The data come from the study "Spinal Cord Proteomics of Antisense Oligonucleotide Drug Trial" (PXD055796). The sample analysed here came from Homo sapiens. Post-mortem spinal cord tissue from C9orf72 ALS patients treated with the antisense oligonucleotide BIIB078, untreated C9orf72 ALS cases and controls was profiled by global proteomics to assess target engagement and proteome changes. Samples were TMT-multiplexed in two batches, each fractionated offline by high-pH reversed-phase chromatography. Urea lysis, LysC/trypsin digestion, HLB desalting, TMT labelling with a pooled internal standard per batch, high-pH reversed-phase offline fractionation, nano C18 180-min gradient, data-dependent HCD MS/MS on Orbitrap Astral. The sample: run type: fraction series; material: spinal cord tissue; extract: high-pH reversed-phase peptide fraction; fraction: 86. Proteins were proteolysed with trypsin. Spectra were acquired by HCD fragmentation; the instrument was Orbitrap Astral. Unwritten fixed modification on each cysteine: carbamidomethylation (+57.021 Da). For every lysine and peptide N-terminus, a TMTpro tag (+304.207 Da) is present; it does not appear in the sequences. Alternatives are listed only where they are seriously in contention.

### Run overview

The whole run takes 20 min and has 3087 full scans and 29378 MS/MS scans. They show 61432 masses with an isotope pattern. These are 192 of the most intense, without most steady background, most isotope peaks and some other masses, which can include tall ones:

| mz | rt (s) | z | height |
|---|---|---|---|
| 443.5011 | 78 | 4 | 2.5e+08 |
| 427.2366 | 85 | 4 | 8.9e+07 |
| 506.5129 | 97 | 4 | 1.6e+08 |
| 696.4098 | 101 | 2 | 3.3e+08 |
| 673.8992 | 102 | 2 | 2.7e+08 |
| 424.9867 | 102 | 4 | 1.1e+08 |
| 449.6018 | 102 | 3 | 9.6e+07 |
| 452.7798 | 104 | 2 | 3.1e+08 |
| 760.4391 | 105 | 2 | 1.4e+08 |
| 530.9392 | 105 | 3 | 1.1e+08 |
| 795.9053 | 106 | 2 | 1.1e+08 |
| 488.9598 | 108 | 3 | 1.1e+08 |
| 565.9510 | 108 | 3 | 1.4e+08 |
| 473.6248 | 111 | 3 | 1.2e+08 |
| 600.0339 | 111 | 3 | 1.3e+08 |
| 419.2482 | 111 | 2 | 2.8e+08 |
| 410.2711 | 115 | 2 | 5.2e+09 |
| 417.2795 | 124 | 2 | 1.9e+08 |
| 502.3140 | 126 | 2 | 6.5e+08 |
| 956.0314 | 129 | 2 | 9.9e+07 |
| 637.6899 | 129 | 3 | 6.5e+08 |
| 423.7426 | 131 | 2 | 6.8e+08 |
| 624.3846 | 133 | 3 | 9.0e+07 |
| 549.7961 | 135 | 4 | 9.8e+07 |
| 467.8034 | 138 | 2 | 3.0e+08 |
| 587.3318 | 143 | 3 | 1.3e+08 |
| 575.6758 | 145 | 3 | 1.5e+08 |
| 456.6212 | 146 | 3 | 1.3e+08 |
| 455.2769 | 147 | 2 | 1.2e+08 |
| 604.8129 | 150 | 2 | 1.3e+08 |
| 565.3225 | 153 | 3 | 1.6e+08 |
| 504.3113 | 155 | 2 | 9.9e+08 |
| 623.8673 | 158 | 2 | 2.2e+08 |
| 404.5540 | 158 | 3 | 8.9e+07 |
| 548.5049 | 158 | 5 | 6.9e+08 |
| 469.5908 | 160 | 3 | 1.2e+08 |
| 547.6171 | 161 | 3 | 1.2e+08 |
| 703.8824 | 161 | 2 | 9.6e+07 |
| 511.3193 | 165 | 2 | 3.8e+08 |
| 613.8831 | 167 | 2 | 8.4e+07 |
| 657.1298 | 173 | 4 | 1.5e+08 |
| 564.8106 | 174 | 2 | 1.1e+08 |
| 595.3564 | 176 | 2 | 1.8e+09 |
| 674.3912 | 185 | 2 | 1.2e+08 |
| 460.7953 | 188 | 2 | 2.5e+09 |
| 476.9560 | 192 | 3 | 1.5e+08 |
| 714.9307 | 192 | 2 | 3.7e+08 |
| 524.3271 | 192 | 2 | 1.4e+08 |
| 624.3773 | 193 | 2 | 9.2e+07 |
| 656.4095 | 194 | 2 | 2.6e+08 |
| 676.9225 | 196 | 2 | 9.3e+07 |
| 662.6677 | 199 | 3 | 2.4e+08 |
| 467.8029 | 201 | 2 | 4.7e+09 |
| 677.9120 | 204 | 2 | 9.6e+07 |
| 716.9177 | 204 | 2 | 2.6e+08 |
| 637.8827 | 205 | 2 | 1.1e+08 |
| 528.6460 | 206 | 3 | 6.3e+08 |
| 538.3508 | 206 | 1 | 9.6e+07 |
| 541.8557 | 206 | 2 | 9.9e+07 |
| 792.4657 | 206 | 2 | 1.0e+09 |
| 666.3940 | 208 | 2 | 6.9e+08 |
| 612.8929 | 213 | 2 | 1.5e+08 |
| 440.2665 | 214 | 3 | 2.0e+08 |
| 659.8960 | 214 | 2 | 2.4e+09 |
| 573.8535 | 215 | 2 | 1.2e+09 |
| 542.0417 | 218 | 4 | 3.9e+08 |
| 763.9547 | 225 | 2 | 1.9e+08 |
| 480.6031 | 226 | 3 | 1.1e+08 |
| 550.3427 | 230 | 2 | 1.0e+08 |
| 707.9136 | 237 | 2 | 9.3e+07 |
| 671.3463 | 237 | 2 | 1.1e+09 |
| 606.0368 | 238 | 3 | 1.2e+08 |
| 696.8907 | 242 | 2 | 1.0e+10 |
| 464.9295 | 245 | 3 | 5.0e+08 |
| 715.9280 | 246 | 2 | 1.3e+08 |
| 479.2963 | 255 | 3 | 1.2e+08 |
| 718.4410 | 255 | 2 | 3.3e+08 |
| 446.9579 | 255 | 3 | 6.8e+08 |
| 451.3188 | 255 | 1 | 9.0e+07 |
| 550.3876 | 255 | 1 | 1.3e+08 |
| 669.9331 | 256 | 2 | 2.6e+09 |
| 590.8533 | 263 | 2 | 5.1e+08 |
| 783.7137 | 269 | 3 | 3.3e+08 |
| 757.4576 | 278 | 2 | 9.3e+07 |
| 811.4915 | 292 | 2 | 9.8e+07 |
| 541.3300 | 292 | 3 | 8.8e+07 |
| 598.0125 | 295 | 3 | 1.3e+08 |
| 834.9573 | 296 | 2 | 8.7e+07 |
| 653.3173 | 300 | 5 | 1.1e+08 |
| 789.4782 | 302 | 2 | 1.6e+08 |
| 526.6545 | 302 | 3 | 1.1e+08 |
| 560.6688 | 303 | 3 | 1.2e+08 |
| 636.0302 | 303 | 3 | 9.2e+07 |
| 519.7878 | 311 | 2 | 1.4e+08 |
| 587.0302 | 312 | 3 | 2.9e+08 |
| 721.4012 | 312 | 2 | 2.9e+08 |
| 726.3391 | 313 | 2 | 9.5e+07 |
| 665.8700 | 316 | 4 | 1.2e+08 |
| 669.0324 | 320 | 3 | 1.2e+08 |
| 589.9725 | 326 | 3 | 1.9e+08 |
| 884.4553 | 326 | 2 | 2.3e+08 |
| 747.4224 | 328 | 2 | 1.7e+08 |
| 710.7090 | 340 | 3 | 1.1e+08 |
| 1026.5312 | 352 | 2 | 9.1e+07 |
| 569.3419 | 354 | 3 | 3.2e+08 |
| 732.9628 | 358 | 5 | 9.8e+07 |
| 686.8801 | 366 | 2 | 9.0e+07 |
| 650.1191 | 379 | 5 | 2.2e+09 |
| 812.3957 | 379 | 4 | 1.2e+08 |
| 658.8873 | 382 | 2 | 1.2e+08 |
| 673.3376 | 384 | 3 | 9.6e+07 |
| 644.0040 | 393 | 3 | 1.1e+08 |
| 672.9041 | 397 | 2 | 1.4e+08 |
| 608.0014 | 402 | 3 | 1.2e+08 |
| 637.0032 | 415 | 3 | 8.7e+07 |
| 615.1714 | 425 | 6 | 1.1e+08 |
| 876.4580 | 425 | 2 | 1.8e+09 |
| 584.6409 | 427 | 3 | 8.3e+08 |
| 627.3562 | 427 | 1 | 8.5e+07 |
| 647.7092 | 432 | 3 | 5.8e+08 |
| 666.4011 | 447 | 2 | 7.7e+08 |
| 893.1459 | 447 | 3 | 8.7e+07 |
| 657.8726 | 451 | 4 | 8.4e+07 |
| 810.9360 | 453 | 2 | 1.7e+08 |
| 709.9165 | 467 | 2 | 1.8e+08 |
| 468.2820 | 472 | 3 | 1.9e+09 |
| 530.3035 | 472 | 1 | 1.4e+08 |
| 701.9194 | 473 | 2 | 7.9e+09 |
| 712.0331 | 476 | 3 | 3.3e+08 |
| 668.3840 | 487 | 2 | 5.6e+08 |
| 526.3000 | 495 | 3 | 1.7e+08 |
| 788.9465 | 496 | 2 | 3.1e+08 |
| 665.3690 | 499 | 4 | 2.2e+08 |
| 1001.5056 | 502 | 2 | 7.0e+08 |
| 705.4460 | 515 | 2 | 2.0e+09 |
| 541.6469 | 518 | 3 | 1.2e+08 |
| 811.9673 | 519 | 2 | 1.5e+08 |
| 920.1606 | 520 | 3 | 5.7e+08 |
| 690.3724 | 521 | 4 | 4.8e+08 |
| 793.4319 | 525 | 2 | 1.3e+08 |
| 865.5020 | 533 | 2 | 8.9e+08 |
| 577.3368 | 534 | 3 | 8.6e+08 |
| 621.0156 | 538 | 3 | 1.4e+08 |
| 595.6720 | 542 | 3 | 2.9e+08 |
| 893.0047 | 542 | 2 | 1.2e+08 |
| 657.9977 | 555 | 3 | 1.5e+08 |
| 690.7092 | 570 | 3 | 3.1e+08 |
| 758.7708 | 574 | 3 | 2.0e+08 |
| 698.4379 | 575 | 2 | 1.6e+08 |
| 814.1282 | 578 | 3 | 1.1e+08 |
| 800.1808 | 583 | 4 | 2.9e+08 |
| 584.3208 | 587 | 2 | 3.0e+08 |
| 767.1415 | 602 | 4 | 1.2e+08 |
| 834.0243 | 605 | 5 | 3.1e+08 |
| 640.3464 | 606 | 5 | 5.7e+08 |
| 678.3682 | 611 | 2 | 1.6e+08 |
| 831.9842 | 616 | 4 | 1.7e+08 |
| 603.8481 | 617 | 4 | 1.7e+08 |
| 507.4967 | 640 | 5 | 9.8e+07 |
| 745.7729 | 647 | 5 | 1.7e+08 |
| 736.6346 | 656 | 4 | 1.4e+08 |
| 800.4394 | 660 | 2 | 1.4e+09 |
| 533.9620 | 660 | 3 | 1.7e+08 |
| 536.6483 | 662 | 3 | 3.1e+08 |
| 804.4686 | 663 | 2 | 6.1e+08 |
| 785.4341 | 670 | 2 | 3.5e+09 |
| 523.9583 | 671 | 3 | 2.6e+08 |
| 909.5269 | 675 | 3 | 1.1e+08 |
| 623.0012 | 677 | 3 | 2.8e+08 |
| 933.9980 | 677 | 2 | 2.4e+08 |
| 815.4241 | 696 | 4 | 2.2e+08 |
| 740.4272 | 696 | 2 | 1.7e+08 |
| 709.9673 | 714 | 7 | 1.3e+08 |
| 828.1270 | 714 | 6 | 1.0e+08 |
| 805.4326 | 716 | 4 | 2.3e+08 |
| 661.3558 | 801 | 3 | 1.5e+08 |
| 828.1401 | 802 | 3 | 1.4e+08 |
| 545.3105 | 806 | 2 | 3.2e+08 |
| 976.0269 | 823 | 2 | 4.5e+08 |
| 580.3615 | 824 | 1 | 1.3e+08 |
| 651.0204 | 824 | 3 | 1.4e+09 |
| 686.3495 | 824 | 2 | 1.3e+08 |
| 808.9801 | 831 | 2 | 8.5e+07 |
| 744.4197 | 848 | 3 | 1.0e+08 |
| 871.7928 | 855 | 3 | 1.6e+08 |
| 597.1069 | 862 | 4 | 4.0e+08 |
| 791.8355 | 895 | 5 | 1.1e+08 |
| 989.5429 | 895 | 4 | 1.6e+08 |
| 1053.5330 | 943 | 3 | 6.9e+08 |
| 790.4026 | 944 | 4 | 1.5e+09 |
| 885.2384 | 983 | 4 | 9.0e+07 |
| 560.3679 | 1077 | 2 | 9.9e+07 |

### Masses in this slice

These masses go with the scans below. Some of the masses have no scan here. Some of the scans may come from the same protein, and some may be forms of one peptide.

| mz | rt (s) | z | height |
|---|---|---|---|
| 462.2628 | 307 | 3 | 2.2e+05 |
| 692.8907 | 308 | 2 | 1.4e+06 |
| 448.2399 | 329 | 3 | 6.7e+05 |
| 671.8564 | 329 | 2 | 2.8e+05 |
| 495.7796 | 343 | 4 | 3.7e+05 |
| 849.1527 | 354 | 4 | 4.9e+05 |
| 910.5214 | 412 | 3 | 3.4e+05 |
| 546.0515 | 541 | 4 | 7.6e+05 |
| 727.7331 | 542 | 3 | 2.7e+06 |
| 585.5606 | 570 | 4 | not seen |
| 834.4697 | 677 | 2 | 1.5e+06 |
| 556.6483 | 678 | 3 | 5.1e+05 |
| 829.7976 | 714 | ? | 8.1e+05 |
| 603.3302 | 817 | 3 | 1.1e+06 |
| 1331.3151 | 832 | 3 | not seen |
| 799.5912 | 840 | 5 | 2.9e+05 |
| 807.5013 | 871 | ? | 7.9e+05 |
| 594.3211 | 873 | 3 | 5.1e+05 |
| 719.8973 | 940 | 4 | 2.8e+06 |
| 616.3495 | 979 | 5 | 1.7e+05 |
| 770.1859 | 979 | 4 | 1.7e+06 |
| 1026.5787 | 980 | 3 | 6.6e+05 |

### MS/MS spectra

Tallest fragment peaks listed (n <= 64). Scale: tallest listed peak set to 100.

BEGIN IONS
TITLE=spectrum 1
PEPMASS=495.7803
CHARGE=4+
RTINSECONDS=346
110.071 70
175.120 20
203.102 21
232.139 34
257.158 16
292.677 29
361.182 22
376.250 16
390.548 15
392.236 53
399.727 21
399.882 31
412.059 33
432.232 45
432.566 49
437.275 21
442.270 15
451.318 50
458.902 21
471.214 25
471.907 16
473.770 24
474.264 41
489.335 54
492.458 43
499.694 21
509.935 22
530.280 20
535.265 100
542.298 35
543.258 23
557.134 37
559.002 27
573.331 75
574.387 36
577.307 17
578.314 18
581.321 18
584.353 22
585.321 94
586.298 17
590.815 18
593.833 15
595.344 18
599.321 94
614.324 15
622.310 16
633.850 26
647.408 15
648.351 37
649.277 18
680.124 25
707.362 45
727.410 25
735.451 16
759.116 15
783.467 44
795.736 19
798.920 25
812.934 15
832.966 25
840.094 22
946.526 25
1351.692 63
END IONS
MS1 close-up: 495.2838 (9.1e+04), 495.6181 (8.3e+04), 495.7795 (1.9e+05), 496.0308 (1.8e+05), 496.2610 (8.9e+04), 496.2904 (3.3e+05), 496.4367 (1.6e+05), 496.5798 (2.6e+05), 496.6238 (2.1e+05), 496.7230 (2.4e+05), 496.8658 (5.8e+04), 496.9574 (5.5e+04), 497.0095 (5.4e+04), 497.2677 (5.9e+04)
Plausible peptides:
1) LEVHYHNPLVIEGR [high]
Peaks accounted for:
| m/z | ion |
|---|---|
| 175.120 | y1 |
| 232.139 | y2 |
| 361.182 | y3 |
| 474.264 | y4 |
| 573.331 | y5 |
| 783.467 | b4 |
| 392.236 | b4²⁺ |
| 946.526 | b5 |
| 473.770 | b5²⁺ |
| 542.298 | b6²⁺ |
| 599.321 | b7²⁺ |
| 399.882 | b7³⁺ |
| 432.232 | b8³⁺ |
| 110.071 | immonium H |
| 432.566 | b8³⁺ M+1 |

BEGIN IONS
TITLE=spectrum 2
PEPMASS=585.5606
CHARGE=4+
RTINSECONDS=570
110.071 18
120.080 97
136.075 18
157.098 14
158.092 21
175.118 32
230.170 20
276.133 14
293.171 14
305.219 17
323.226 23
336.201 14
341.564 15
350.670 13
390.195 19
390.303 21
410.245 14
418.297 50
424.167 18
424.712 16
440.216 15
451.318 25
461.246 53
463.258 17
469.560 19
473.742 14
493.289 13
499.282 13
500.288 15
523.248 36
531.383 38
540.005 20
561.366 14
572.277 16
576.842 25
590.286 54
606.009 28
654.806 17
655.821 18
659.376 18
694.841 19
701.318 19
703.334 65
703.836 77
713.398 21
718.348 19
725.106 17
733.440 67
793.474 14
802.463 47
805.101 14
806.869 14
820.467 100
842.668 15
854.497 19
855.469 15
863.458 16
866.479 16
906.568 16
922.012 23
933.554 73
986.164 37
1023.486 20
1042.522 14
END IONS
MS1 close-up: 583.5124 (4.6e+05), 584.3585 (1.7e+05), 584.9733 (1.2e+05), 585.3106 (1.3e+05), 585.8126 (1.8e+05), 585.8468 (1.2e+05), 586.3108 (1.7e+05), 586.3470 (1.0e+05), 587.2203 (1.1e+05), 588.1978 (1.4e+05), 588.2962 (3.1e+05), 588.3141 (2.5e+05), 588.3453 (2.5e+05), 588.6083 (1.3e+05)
Plausible peptides:
1) LLSDSLPPSTGTFQEAQSR at M+1 [high]
Peaks accounted for:
| m/z | ion |
|---|---|
| 175.118 | y1 |
| 461.246 | y4 |
| 590.286 | y5 |
| 718.348 | y6 |
| 1023.486 | y9 |
| 654.806 | y12²⁺ |
| 703.334 | y13²⁺ |
| 418.297 | b1 |
| 531.383 | b2 |
| 733.440 | b4 |
| 820.467 | b5 |
| 933.554 | b6 |
| 158.092 | y1-NH3 |
| 572.277 | y5-H2O |
| 701.318 | y6-NH3 |
| 350.670 | y6-H2O²⁺ |
| 802.463 | b5-H2O |
| 390.303 | a1 |
| 276.133 | int FQ |
| 120.080 | immonium F |
| 703.836 | y13²⁺ M+1 |

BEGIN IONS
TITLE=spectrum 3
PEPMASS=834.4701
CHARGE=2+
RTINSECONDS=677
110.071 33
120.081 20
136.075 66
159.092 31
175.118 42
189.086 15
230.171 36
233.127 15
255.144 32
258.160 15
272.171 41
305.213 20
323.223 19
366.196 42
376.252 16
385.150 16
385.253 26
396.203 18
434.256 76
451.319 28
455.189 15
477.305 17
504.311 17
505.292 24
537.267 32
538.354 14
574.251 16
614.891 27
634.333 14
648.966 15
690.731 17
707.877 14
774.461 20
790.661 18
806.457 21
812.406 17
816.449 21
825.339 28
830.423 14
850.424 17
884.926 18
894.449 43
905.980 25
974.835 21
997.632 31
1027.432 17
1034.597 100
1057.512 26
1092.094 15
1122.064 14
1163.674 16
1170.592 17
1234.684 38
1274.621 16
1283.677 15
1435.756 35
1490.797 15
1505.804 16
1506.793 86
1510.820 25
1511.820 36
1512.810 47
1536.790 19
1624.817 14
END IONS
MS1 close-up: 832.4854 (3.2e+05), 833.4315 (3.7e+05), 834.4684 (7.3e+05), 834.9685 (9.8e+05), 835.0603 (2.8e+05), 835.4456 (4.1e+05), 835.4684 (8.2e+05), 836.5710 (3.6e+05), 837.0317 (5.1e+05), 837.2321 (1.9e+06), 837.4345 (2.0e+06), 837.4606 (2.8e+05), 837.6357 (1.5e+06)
Plausible peptides:
1) EAEPYYLLLPR [high]
Peaks accounted for:
| m/z | ion |
|---|---|
| 175.118 | y1 |
| 272.171 | y2 |
| 385.253 | y3 |
| 1034.597 | y8 |
| 1234.684 | y10 |
| 434.256 | b1 |
| 505.292 | b2 |
| 634.333 | b3 |
| 894.449 | b5 |
| 1057.512 | b6 |
| 1170.592 | b7 |
| 1283.677 | b8 |
| 255.144 | y2-NH3 |
| 537.267 | int PYYL |
| 136.075 | immonium Y |
| 305.213 | cleaved tag |

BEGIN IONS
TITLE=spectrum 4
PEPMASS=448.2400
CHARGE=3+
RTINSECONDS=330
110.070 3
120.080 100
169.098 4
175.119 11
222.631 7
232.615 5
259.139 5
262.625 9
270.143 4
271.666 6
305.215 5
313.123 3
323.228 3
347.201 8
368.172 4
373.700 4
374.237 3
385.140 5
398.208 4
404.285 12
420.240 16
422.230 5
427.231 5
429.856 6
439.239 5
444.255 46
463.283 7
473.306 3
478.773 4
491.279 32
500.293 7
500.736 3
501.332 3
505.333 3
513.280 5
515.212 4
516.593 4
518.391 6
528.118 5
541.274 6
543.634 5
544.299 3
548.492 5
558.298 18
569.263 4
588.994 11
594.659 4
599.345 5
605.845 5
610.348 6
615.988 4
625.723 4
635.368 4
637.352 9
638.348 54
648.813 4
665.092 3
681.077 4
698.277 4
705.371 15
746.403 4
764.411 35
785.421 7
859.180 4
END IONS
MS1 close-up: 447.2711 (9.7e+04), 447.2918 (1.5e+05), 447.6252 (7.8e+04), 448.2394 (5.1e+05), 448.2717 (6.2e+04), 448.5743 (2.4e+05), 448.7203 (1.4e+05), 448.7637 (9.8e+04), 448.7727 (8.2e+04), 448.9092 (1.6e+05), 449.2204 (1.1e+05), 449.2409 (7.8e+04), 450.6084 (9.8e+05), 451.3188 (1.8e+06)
Plausible peptides:
1) DAFFNPATR [high]
Peaks accounted for:
| m/z | ion |
|---|---|
| 175.119 | y1 |
| 347.201 | y3 |
| 444.255 | y4 |
| 222.631 | y4²⁺ |
| 558.298 | y5 |
| 705.371 | y6 |
| 420.240 | b1 |
| 491.279 | b2 |
| 638.348 | b3 |
| 785.421 | b4 |
| 259.139 | y2-NH3 |
| 427.231 | y4-NH3 |
| 541.274 | y5-NH3 |
| 463.283 | a2 |
| 610.348 | a3 |
| 169.098 | int PA |
| 270.143 | int PAT |
| 120.080 | immonium F |
| 305.215 | cleaved tag |

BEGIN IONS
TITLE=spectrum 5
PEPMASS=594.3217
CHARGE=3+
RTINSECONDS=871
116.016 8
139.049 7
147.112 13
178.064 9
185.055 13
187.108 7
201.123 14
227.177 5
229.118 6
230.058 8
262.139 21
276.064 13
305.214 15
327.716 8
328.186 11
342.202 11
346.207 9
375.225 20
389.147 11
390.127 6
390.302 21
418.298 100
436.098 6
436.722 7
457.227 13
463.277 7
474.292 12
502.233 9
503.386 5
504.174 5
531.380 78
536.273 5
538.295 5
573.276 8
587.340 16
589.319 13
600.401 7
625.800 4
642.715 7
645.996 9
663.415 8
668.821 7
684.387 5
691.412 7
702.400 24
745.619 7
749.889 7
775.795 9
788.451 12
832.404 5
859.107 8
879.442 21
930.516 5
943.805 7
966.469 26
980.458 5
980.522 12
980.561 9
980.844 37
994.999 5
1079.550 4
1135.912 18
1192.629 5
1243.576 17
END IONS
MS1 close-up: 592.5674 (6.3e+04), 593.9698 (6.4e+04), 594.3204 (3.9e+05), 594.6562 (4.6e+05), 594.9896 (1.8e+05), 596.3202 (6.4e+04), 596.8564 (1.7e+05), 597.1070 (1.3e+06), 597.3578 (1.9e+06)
Plausible peptides: none found

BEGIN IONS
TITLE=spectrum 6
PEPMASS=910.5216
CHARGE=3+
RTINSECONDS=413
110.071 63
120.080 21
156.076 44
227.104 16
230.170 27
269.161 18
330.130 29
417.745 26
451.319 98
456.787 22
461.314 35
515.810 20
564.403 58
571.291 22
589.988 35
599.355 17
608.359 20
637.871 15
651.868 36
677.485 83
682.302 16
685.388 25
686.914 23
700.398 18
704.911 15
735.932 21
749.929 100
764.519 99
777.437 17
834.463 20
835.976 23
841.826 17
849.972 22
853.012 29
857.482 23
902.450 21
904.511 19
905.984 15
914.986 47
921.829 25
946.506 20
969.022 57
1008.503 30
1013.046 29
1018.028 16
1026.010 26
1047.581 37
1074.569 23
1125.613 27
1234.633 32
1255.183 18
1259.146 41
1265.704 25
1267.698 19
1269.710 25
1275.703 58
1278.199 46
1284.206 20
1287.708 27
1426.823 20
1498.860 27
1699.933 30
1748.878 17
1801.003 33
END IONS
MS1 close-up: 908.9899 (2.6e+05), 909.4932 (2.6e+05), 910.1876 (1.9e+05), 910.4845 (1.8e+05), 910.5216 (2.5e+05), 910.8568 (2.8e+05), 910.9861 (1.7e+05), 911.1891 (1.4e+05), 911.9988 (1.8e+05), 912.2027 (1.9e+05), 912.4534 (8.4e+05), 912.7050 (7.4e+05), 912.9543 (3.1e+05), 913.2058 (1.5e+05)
Plausible peptides:
1) RLPEGISASSPVAEEHSLIK at M+1 [high]
Peaks accounted for:
| m/z | ion |
|---|---|
| 451.319 | y1 |
| 564.403 | y2 |
| 677.485 | y3 |
| 764.519 | y4 |
| 515.810 | y6²⁺ |
| 1426.823 | y10 |
| 461.314 | b1 |
| 608.359 | b9²⁺ |
| 651.868 | b10²⁺ |
| 700.398 | b11²⁺ |
| 1498.860 | b12 |
| 749.929 | b12²⁺ |
| 849.972 | b14²⁺ |
| 704.911 | y10-H2O²⁺ |
| 1125.613 | y19-H2O²⁺ |
| 599.355 | b9-H2O²⁺ |
| 905.984 | b15-NH3²⁺ |
| 1018.028 | b17-NH3²⁺ |
| 1074.569 | b18-NH3²⁺ |
| 904.511 | parent-NH3³⁺ |
| 227.104 | int PE |
| 330.130 | int AEE |
| 110.071 | immonium H |

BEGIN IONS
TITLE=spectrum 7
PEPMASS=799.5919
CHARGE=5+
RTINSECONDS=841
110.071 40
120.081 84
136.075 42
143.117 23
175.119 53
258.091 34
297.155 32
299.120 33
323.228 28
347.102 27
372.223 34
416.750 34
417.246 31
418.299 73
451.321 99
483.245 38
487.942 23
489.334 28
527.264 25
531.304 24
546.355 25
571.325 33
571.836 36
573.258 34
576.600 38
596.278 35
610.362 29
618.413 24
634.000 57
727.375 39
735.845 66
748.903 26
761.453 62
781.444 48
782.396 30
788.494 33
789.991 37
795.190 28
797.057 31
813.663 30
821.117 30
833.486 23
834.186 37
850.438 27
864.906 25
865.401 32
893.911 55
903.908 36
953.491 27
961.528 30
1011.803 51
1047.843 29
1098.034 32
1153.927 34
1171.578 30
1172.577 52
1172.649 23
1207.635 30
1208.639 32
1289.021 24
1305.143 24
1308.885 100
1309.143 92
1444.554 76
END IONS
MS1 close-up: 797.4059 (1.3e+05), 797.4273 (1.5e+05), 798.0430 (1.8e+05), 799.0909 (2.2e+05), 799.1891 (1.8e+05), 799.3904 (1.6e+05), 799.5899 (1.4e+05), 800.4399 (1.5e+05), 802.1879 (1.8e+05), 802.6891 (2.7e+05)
Plausible peptides:
1) IAGTNAEVM[+15.9949]PAQWEFQIGPCEGISMGDHLWVAR at M+3 [fairly high]
Peaks accounted for:
| m/z | ion |
|---|---|
| 175.119 | y1 |
| 531.304 | y4 |
| 781.444 | y6 |
| 953.491 | y8 |
| 1171.578 | y10 |
| 576.600 | y15³⁺ |
| 418.299 | b1 |
| 489.334 | b2 |
| 546.355 | b3 |
| 761.453 | b5 |
| 961.528 | b7 |
| 1207.635 | b9 |
| 297.155 | int PAQ |
| 347.102 | int CEG |
| 110.071 | immonium H |
| 120.081 | immonium F |
| 1172.577 | y10 M+1 |
| 1208.639 | b9 M+1 |

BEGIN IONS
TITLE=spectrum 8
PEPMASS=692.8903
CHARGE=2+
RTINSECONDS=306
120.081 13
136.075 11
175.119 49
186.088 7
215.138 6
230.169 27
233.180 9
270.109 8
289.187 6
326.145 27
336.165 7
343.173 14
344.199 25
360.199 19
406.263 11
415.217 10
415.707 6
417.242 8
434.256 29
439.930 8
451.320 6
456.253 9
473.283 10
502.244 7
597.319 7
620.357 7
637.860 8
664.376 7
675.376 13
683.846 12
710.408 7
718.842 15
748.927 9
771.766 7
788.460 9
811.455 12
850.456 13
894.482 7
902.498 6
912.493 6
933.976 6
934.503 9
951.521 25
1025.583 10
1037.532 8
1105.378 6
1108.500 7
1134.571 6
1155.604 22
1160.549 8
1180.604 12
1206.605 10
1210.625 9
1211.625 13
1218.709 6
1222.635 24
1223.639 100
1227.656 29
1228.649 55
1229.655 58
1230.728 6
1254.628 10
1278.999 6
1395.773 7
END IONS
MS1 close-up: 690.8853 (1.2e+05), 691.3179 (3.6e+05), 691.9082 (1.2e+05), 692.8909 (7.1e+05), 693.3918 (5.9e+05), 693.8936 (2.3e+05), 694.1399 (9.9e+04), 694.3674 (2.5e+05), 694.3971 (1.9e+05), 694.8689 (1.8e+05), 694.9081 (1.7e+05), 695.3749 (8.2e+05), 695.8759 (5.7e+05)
Plausible peptides:
1) EYLTTLGQR [high]
Peaks accounted for:
| m/z | ion |
|---|---|
| 175.119 | y1 |
| 360.199 | y3 |
| 473.283 | y4 |
| 675.376 | y6 |
| 788.460 | y7 |
| 951.521 | y8 |
| 434.256 | b1 |
| 597.319 | b2 |
| 710.408 | b3 |
| 811.455 | b4 |
| 912.493 | b5 |
| 1025.583 | b6 |
| 343.173 | y3-NH3 |
| 456.253 | y4-NH3 |
| 934.503 | y8-NH3 |
| 894.482 | b5-H2O |
| 406.263 | a1 |
| 136.075 | immonium Y |

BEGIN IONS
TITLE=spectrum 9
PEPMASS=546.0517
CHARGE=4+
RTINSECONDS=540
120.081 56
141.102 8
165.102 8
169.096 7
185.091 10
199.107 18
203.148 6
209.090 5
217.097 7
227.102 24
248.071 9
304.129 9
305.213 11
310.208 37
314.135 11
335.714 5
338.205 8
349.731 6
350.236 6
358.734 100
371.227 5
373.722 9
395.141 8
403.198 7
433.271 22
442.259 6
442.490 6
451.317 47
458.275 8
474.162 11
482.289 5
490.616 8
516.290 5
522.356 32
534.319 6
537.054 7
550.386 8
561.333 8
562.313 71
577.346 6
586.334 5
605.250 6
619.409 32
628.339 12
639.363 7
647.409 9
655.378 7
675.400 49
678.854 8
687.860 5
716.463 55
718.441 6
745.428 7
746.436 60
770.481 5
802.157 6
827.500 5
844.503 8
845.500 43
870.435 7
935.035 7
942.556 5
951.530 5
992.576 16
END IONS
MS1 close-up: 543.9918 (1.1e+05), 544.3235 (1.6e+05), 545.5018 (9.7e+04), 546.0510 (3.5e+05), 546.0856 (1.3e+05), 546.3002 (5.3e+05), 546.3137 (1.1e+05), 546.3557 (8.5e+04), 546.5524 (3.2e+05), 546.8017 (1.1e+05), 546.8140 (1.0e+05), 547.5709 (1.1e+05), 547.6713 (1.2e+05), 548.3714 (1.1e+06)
Plausible peptides:
1) QELAVFCSPEPPAK [high]
Peaks accounted for:
| m/z | ion |
|---|---|
| 451.317 | y1 |
| 522.356 | y2 |
| 619.409 | y3 |
| 310.208 | y3²⁺ |
| 716.463 | y4 |
| 358.734 | y4²⁺ |
| 942.556 | y6 |
| 433.271 | b1 |
| 562.313 | b2 |
| 675.400 | b3 |
| 746.436 | b4 |
| 845.500 | b5 |
| 992.576 | b6 |
| 827.500 | b5-H2O |
| 534.319 | a2 |
| 647.409 | a3 |
| 718.441 | a4 |
| 141.102 | int PA-CO |
| 169.096 | int PA |
| 185.091 | int SP |
| 199.107 | int PE-CO |
| 209.090 | int PE-H2O |
| 227.102 | int PE |
| 248.071 | int CS |
| 314.135 | int SPE |
| 474.162 | int CSPE |
| 120.081 | immonium F |
| 305.213 | cleaved tag |

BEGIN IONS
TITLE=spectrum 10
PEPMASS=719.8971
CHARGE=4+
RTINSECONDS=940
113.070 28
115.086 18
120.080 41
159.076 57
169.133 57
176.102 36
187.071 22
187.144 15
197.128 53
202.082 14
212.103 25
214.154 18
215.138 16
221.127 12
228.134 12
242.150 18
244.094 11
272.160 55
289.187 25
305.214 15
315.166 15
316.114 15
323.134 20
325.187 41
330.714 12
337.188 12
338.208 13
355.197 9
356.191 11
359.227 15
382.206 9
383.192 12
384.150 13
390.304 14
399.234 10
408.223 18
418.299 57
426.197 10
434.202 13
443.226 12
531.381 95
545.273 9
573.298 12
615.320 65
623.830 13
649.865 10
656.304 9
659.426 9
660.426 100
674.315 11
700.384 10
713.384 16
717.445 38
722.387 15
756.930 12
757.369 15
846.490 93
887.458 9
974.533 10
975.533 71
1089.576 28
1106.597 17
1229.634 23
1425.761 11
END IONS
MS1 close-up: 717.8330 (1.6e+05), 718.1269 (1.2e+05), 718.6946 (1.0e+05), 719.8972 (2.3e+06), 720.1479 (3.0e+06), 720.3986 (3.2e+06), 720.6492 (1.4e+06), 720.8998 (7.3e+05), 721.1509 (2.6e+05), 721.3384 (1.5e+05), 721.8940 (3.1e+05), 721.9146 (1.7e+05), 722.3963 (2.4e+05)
Plausible peptides:
1) LIESAEELIRDGRYTDATSK at M+1 [very low]
Peaks accounted for:
| m/z | ion |
|---|---|
| 1089.576 | y7 |
| 1229.634 | y19²⁺ |
| 615.320 | y19⁴⁺ |
| 418.299 | b1 |
| 531.381 | b2 |
| 660.426 | b3 |
| 975.533 | b14²⁺ |
| 390.304 | a1 |
| 305.214 | cleaved tag |

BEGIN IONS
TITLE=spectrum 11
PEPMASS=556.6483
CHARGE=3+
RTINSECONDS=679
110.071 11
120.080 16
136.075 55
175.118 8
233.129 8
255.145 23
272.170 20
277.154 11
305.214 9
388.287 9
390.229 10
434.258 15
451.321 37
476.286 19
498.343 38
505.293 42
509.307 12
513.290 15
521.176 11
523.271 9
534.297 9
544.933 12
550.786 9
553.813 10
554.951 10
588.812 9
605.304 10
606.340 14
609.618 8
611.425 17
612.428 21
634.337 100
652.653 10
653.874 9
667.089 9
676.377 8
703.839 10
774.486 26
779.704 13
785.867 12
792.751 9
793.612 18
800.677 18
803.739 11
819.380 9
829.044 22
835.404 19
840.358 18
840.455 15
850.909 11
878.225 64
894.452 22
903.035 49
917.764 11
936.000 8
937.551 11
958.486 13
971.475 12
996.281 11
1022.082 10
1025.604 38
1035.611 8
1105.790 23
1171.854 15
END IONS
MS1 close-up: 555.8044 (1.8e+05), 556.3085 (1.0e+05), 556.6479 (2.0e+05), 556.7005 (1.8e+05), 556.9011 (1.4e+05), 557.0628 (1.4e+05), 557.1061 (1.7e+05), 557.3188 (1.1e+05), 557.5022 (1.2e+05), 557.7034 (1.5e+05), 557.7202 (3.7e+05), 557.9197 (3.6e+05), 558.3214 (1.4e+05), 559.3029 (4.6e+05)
The same neutral mass as scan 3, in a different charge state and at about the same time. Shared peaks include that scan's b1, b2, b3, b5, y1 and y2.
Plausible peptides:
1) EAEPYYLLLPR [high]
Peaks accounted for:
| m/z | ion |
|---|---|
| 175.118 | y1 |
| 272.170 | y2 |
| 498.343 | y4 |
| 611.425 | y5 |
| 774.486 | y6 |
| 937.551 | y7 |
| 434.258 | b1 |
| 505.293 | b2 |
| 634.337 | b3 |
| 894.452 | b5 |
| 255.145 | y2-NH3 |
| 606.340 | a3 |
| 136.075 | immonium Y |
| 305.214 | cleaved tag |

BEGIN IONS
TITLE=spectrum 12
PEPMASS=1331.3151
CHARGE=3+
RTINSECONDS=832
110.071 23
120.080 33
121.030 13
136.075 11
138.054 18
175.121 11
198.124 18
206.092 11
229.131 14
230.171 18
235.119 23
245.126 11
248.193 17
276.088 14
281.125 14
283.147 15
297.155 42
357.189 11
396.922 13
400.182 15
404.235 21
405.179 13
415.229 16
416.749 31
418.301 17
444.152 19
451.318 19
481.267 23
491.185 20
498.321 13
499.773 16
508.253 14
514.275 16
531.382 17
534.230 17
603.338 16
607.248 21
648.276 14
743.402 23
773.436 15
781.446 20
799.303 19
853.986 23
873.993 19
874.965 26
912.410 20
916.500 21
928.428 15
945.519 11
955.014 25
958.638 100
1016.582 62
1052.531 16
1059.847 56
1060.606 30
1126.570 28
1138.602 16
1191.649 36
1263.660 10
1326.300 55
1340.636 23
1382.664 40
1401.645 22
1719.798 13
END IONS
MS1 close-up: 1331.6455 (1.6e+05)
Plausible peptides:
1) IAGTNAEVMPAQWEFQIGPCEGISM[+15.9949]GDHLWVAR at M+1 [low]
2) IAGTNAEVMP[+15.9949]AQWEFQIGPCEGISMGDHLWVAR at M+1 [very low]
3) IAGTNAEVMPAQWEFQIGP[+15.9949]CEGISMGDHLWVAR at M+1 [very low]
Too few site-determining ions to place the modification firmly.
Peaks accounted for, taking the likeliest candidate:
| m/z | ion |
|---|---|
| 175.121 | y1 |
| 418.301 | b1 |
| 1060.606 | b8 |
| 1191.649 | b9 |
| 229.131 | y2-NH3 |
| 110.071 | immonium H |
| 120.080 | immonium F |

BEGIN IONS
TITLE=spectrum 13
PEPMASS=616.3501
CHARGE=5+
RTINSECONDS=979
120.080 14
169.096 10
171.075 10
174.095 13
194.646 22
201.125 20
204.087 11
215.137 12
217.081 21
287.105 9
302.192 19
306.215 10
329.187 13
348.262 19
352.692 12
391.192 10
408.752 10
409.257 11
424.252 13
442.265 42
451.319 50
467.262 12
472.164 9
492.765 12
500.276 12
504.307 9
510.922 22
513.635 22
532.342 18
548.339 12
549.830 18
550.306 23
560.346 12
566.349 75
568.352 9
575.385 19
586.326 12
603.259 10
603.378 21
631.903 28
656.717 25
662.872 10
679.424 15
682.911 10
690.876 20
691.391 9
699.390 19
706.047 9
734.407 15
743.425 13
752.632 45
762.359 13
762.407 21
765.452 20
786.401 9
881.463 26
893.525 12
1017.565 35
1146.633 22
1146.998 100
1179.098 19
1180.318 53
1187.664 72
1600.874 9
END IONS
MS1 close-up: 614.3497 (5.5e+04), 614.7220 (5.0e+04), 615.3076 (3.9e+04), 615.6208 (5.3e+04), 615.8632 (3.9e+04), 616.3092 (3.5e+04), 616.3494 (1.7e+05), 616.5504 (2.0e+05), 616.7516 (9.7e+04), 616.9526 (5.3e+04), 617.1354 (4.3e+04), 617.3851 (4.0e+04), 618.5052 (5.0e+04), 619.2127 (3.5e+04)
Plausible peptides:
1) GVAALTSDPAVQAIVLDTASDVLDK [fairly high]
Peaks accounted for:
| m/z | ion |
|---|---|
| 451.319 | y1 |
| 566.349 | y2 |
| 679.424 | y3 |
| 893.525 | y5 |
| 690.876 | y10²⁺ |
| 532.342 | b3 |
| 603.378 | b4 |
| 1187.664 | b10 |
| 548.339 | y2-H2O |
| 575.385 | a4 |
| 467.262 | int PAVQA |

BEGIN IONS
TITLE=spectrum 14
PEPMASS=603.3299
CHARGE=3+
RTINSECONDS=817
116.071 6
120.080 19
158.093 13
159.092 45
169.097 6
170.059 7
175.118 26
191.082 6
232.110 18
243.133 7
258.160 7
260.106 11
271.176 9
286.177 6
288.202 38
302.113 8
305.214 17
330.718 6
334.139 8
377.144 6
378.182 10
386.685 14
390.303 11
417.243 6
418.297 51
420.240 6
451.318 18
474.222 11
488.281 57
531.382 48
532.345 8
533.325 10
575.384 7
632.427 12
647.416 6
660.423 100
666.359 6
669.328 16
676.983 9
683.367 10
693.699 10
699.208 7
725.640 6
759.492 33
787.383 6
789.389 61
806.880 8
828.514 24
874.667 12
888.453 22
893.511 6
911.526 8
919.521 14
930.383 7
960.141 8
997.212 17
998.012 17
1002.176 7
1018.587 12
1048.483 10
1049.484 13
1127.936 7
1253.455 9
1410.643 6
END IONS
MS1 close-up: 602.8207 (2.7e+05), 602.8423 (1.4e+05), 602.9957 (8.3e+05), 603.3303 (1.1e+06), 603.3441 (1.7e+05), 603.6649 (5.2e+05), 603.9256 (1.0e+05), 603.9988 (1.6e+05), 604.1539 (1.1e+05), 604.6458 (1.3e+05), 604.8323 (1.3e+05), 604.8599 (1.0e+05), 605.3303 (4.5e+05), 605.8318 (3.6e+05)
Plausible peptides:
1) ILEVCVWDAELR at M+1 [high]
Peaks accounted for:
| m/z | ion |
|---|---|
| 175.118 | y1 |
| 288.202 | y2 |
| 417.243 | y3 |
| 488.281 | y4 |
| 789.389 | y6 |
| 888.453 | y7 |
| 1048.483 | y8 |
| 418.297 | b1 |
| 531.382 | b2 |
| 660.423 | b3 |
| 759.492 | b4 |
| 919.521 | b5 |
| 1018.587 | b6 |
| 158.093 | y1-NH3 |
| 271.176 | y2-NH3 |
| 386.685 | y6-NH3²⁺ |
| 390.303 | a1 |
| 632.427 | a3 |
| 232.110 | int VC-CO |
| 243.133 | int LE |
| 260.106 | int VC |
| 302.113 | int WD |
| 159.092 | immonium W |
| 305.214 | cleaved tag |
| 1049.484 | y8 M+1 |

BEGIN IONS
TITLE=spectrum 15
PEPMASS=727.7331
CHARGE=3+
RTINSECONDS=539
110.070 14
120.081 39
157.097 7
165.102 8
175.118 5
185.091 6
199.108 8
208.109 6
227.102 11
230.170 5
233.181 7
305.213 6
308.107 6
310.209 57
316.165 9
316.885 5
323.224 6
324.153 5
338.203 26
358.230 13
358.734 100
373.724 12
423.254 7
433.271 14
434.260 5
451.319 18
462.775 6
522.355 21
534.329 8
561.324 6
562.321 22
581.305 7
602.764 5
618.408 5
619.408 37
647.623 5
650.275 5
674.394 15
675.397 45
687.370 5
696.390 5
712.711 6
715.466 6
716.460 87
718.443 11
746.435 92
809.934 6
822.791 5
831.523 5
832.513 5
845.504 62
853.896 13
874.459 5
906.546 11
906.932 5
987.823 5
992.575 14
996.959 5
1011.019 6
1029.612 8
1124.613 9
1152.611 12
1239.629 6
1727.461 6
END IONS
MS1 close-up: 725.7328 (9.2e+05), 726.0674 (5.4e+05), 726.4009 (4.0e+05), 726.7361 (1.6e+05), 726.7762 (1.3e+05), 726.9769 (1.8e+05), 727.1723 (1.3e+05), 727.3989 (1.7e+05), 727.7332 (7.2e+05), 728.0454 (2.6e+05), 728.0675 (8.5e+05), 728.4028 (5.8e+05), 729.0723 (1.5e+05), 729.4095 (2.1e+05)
Same neutral mass as scan 9, at another charge and at about the same time. Recurring here: scan 9's b5, b6, y1, y2, y3, y3²⁺, y4 and y4²⁺.
Plausible peptides:
1) QELAVFCSPEPPAK [high]
Peaks accounted for:
| m/z | ion |
|---|---|
| 451.319 | y1 |
| 522.355 | y2 |
| 619.408 | y3 |
| 310.209 | y3²⁺ |
| 716.460 | y4 |
| 358.734 | y4²⁺ |
| 423.254 | y5²⁺ |
| 433.271 | b1 |
| 562.321 | b2 |
| 675.397 | b3 |
| 746.435 | b4 |
| 845.504 | b5 |
| 992.575 | b6 |
| 1152.611 | b7 |
| 1239.629 | b8 |
| 462.775 | y6-H2O²⁺ |
| 718.443 | a4 |
| 1124.613 | a7 |
| 157.097 | int SP-CO |
| 185.091 | int SP |
| 199.108 | int PE-CO |
| 227.102 | int PE |
| 308.107 | int FC |
| 324.153 | int PEP |
| 120.081 | immonium F |
| 305.213 | cleaved tag |

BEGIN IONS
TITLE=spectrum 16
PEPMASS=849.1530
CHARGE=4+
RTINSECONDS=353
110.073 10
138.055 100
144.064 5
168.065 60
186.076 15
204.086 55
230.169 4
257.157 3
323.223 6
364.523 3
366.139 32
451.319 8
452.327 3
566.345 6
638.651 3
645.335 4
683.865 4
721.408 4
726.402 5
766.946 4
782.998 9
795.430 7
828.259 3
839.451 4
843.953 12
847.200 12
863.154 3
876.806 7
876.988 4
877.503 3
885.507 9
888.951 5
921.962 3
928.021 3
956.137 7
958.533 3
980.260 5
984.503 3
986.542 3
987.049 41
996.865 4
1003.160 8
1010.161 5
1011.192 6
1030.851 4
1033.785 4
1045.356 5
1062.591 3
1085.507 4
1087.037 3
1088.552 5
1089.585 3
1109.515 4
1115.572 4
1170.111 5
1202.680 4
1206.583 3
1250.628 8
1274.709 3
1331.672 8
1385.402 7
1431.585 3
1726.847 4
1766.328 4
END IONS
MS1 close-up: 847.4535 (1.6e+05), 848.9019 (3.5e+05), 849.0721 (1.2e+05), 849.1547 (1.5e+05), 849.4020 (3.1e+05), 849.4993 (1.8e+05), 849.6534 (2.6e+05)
Plausible peptides: none found

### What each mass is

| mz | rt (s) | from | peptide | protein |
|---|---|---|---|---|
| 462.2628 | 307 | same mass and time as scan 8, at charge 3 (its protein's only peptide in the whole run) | EYLTTLGQR | DHX30 (rests on one peptide) |
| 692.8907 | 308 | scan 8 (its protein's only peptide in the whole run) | EYLTTLGQR | DHX30 (rests on one peptide) |
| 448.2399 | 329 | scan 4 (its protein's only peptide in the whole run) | DAFFNPATR | ANO6 (rests on one peptide) |
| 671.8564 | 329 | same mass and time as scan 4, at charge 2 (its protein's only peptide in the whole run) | DAFFNPATR | ANO6 (rests on one peptide) |
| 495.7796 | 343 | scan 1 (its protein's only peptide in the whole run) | LEVHYHNPLVIEGR | DBH (rests on one peptide) |
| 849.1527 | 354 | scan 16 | unassigned | - |
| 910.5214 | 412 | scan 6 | RLPEGISASSPVAEEHSLIK at M+1 | DTNA |
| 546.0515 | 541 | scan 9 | QELAVFCSPEPPAK | TLN1 |
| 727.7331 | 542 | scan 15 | QELAVFCSPEPPAK | TLN1 |
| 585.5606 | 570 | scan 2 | LLSDSLPPSTGTFQEAQSR at M+1 | TLN1 |
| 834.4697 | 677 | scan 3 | EAEPYYLLLPR | ATG5 |
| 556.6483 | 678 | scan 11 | EAEPYYLLLPR | ATG5 |
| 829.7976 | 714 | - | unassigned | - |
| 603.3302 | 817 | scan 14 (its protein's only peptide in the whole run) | ILEVCVWDAELR at M+1 | DNAJC3 (rests on one peptide) |
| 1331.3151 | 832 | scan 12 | IAGTNAEVMPAQWEFQIGPCEGISM[+15.9949]GDHLWVAR at M+1 (only a guess) | GLUL, if the peptide is right |
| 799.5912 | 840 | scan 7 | IAGTNAEVM[+15.9949]PAQWEFQIGPCEGISMGDHLWVAR at M+3 | GLUL |
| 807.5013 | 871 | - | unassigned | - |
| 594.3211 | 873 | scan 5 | unassigned | - |
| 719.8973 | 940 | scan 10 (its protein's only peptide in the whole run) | LIESAEELIRDGRYTDATSK at M+1 (only a guess) | DNAJC3, if the peptide is right (rests on one peptide) |
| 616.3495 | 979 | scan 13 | GVAALTSDPAVQAIVLDTASDVLDK | TLN1 |
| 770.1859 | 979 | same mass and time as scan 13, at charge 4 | GVAALTSDPAVQAIVLDTASDVLDK | TLN1 |
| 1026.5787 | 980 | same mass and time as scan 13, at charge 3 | GVAALTSDPAVQAIVLDTASDVLDK | TLN1 |

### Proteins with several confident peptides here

- Scans 2, 9, 13 and 15: 3 peptides of Talin-1 (TLN1, Q9Y490). These scans cover residues 1137-1161, 1223-1241 and 2155-2168 of its 2541 residues.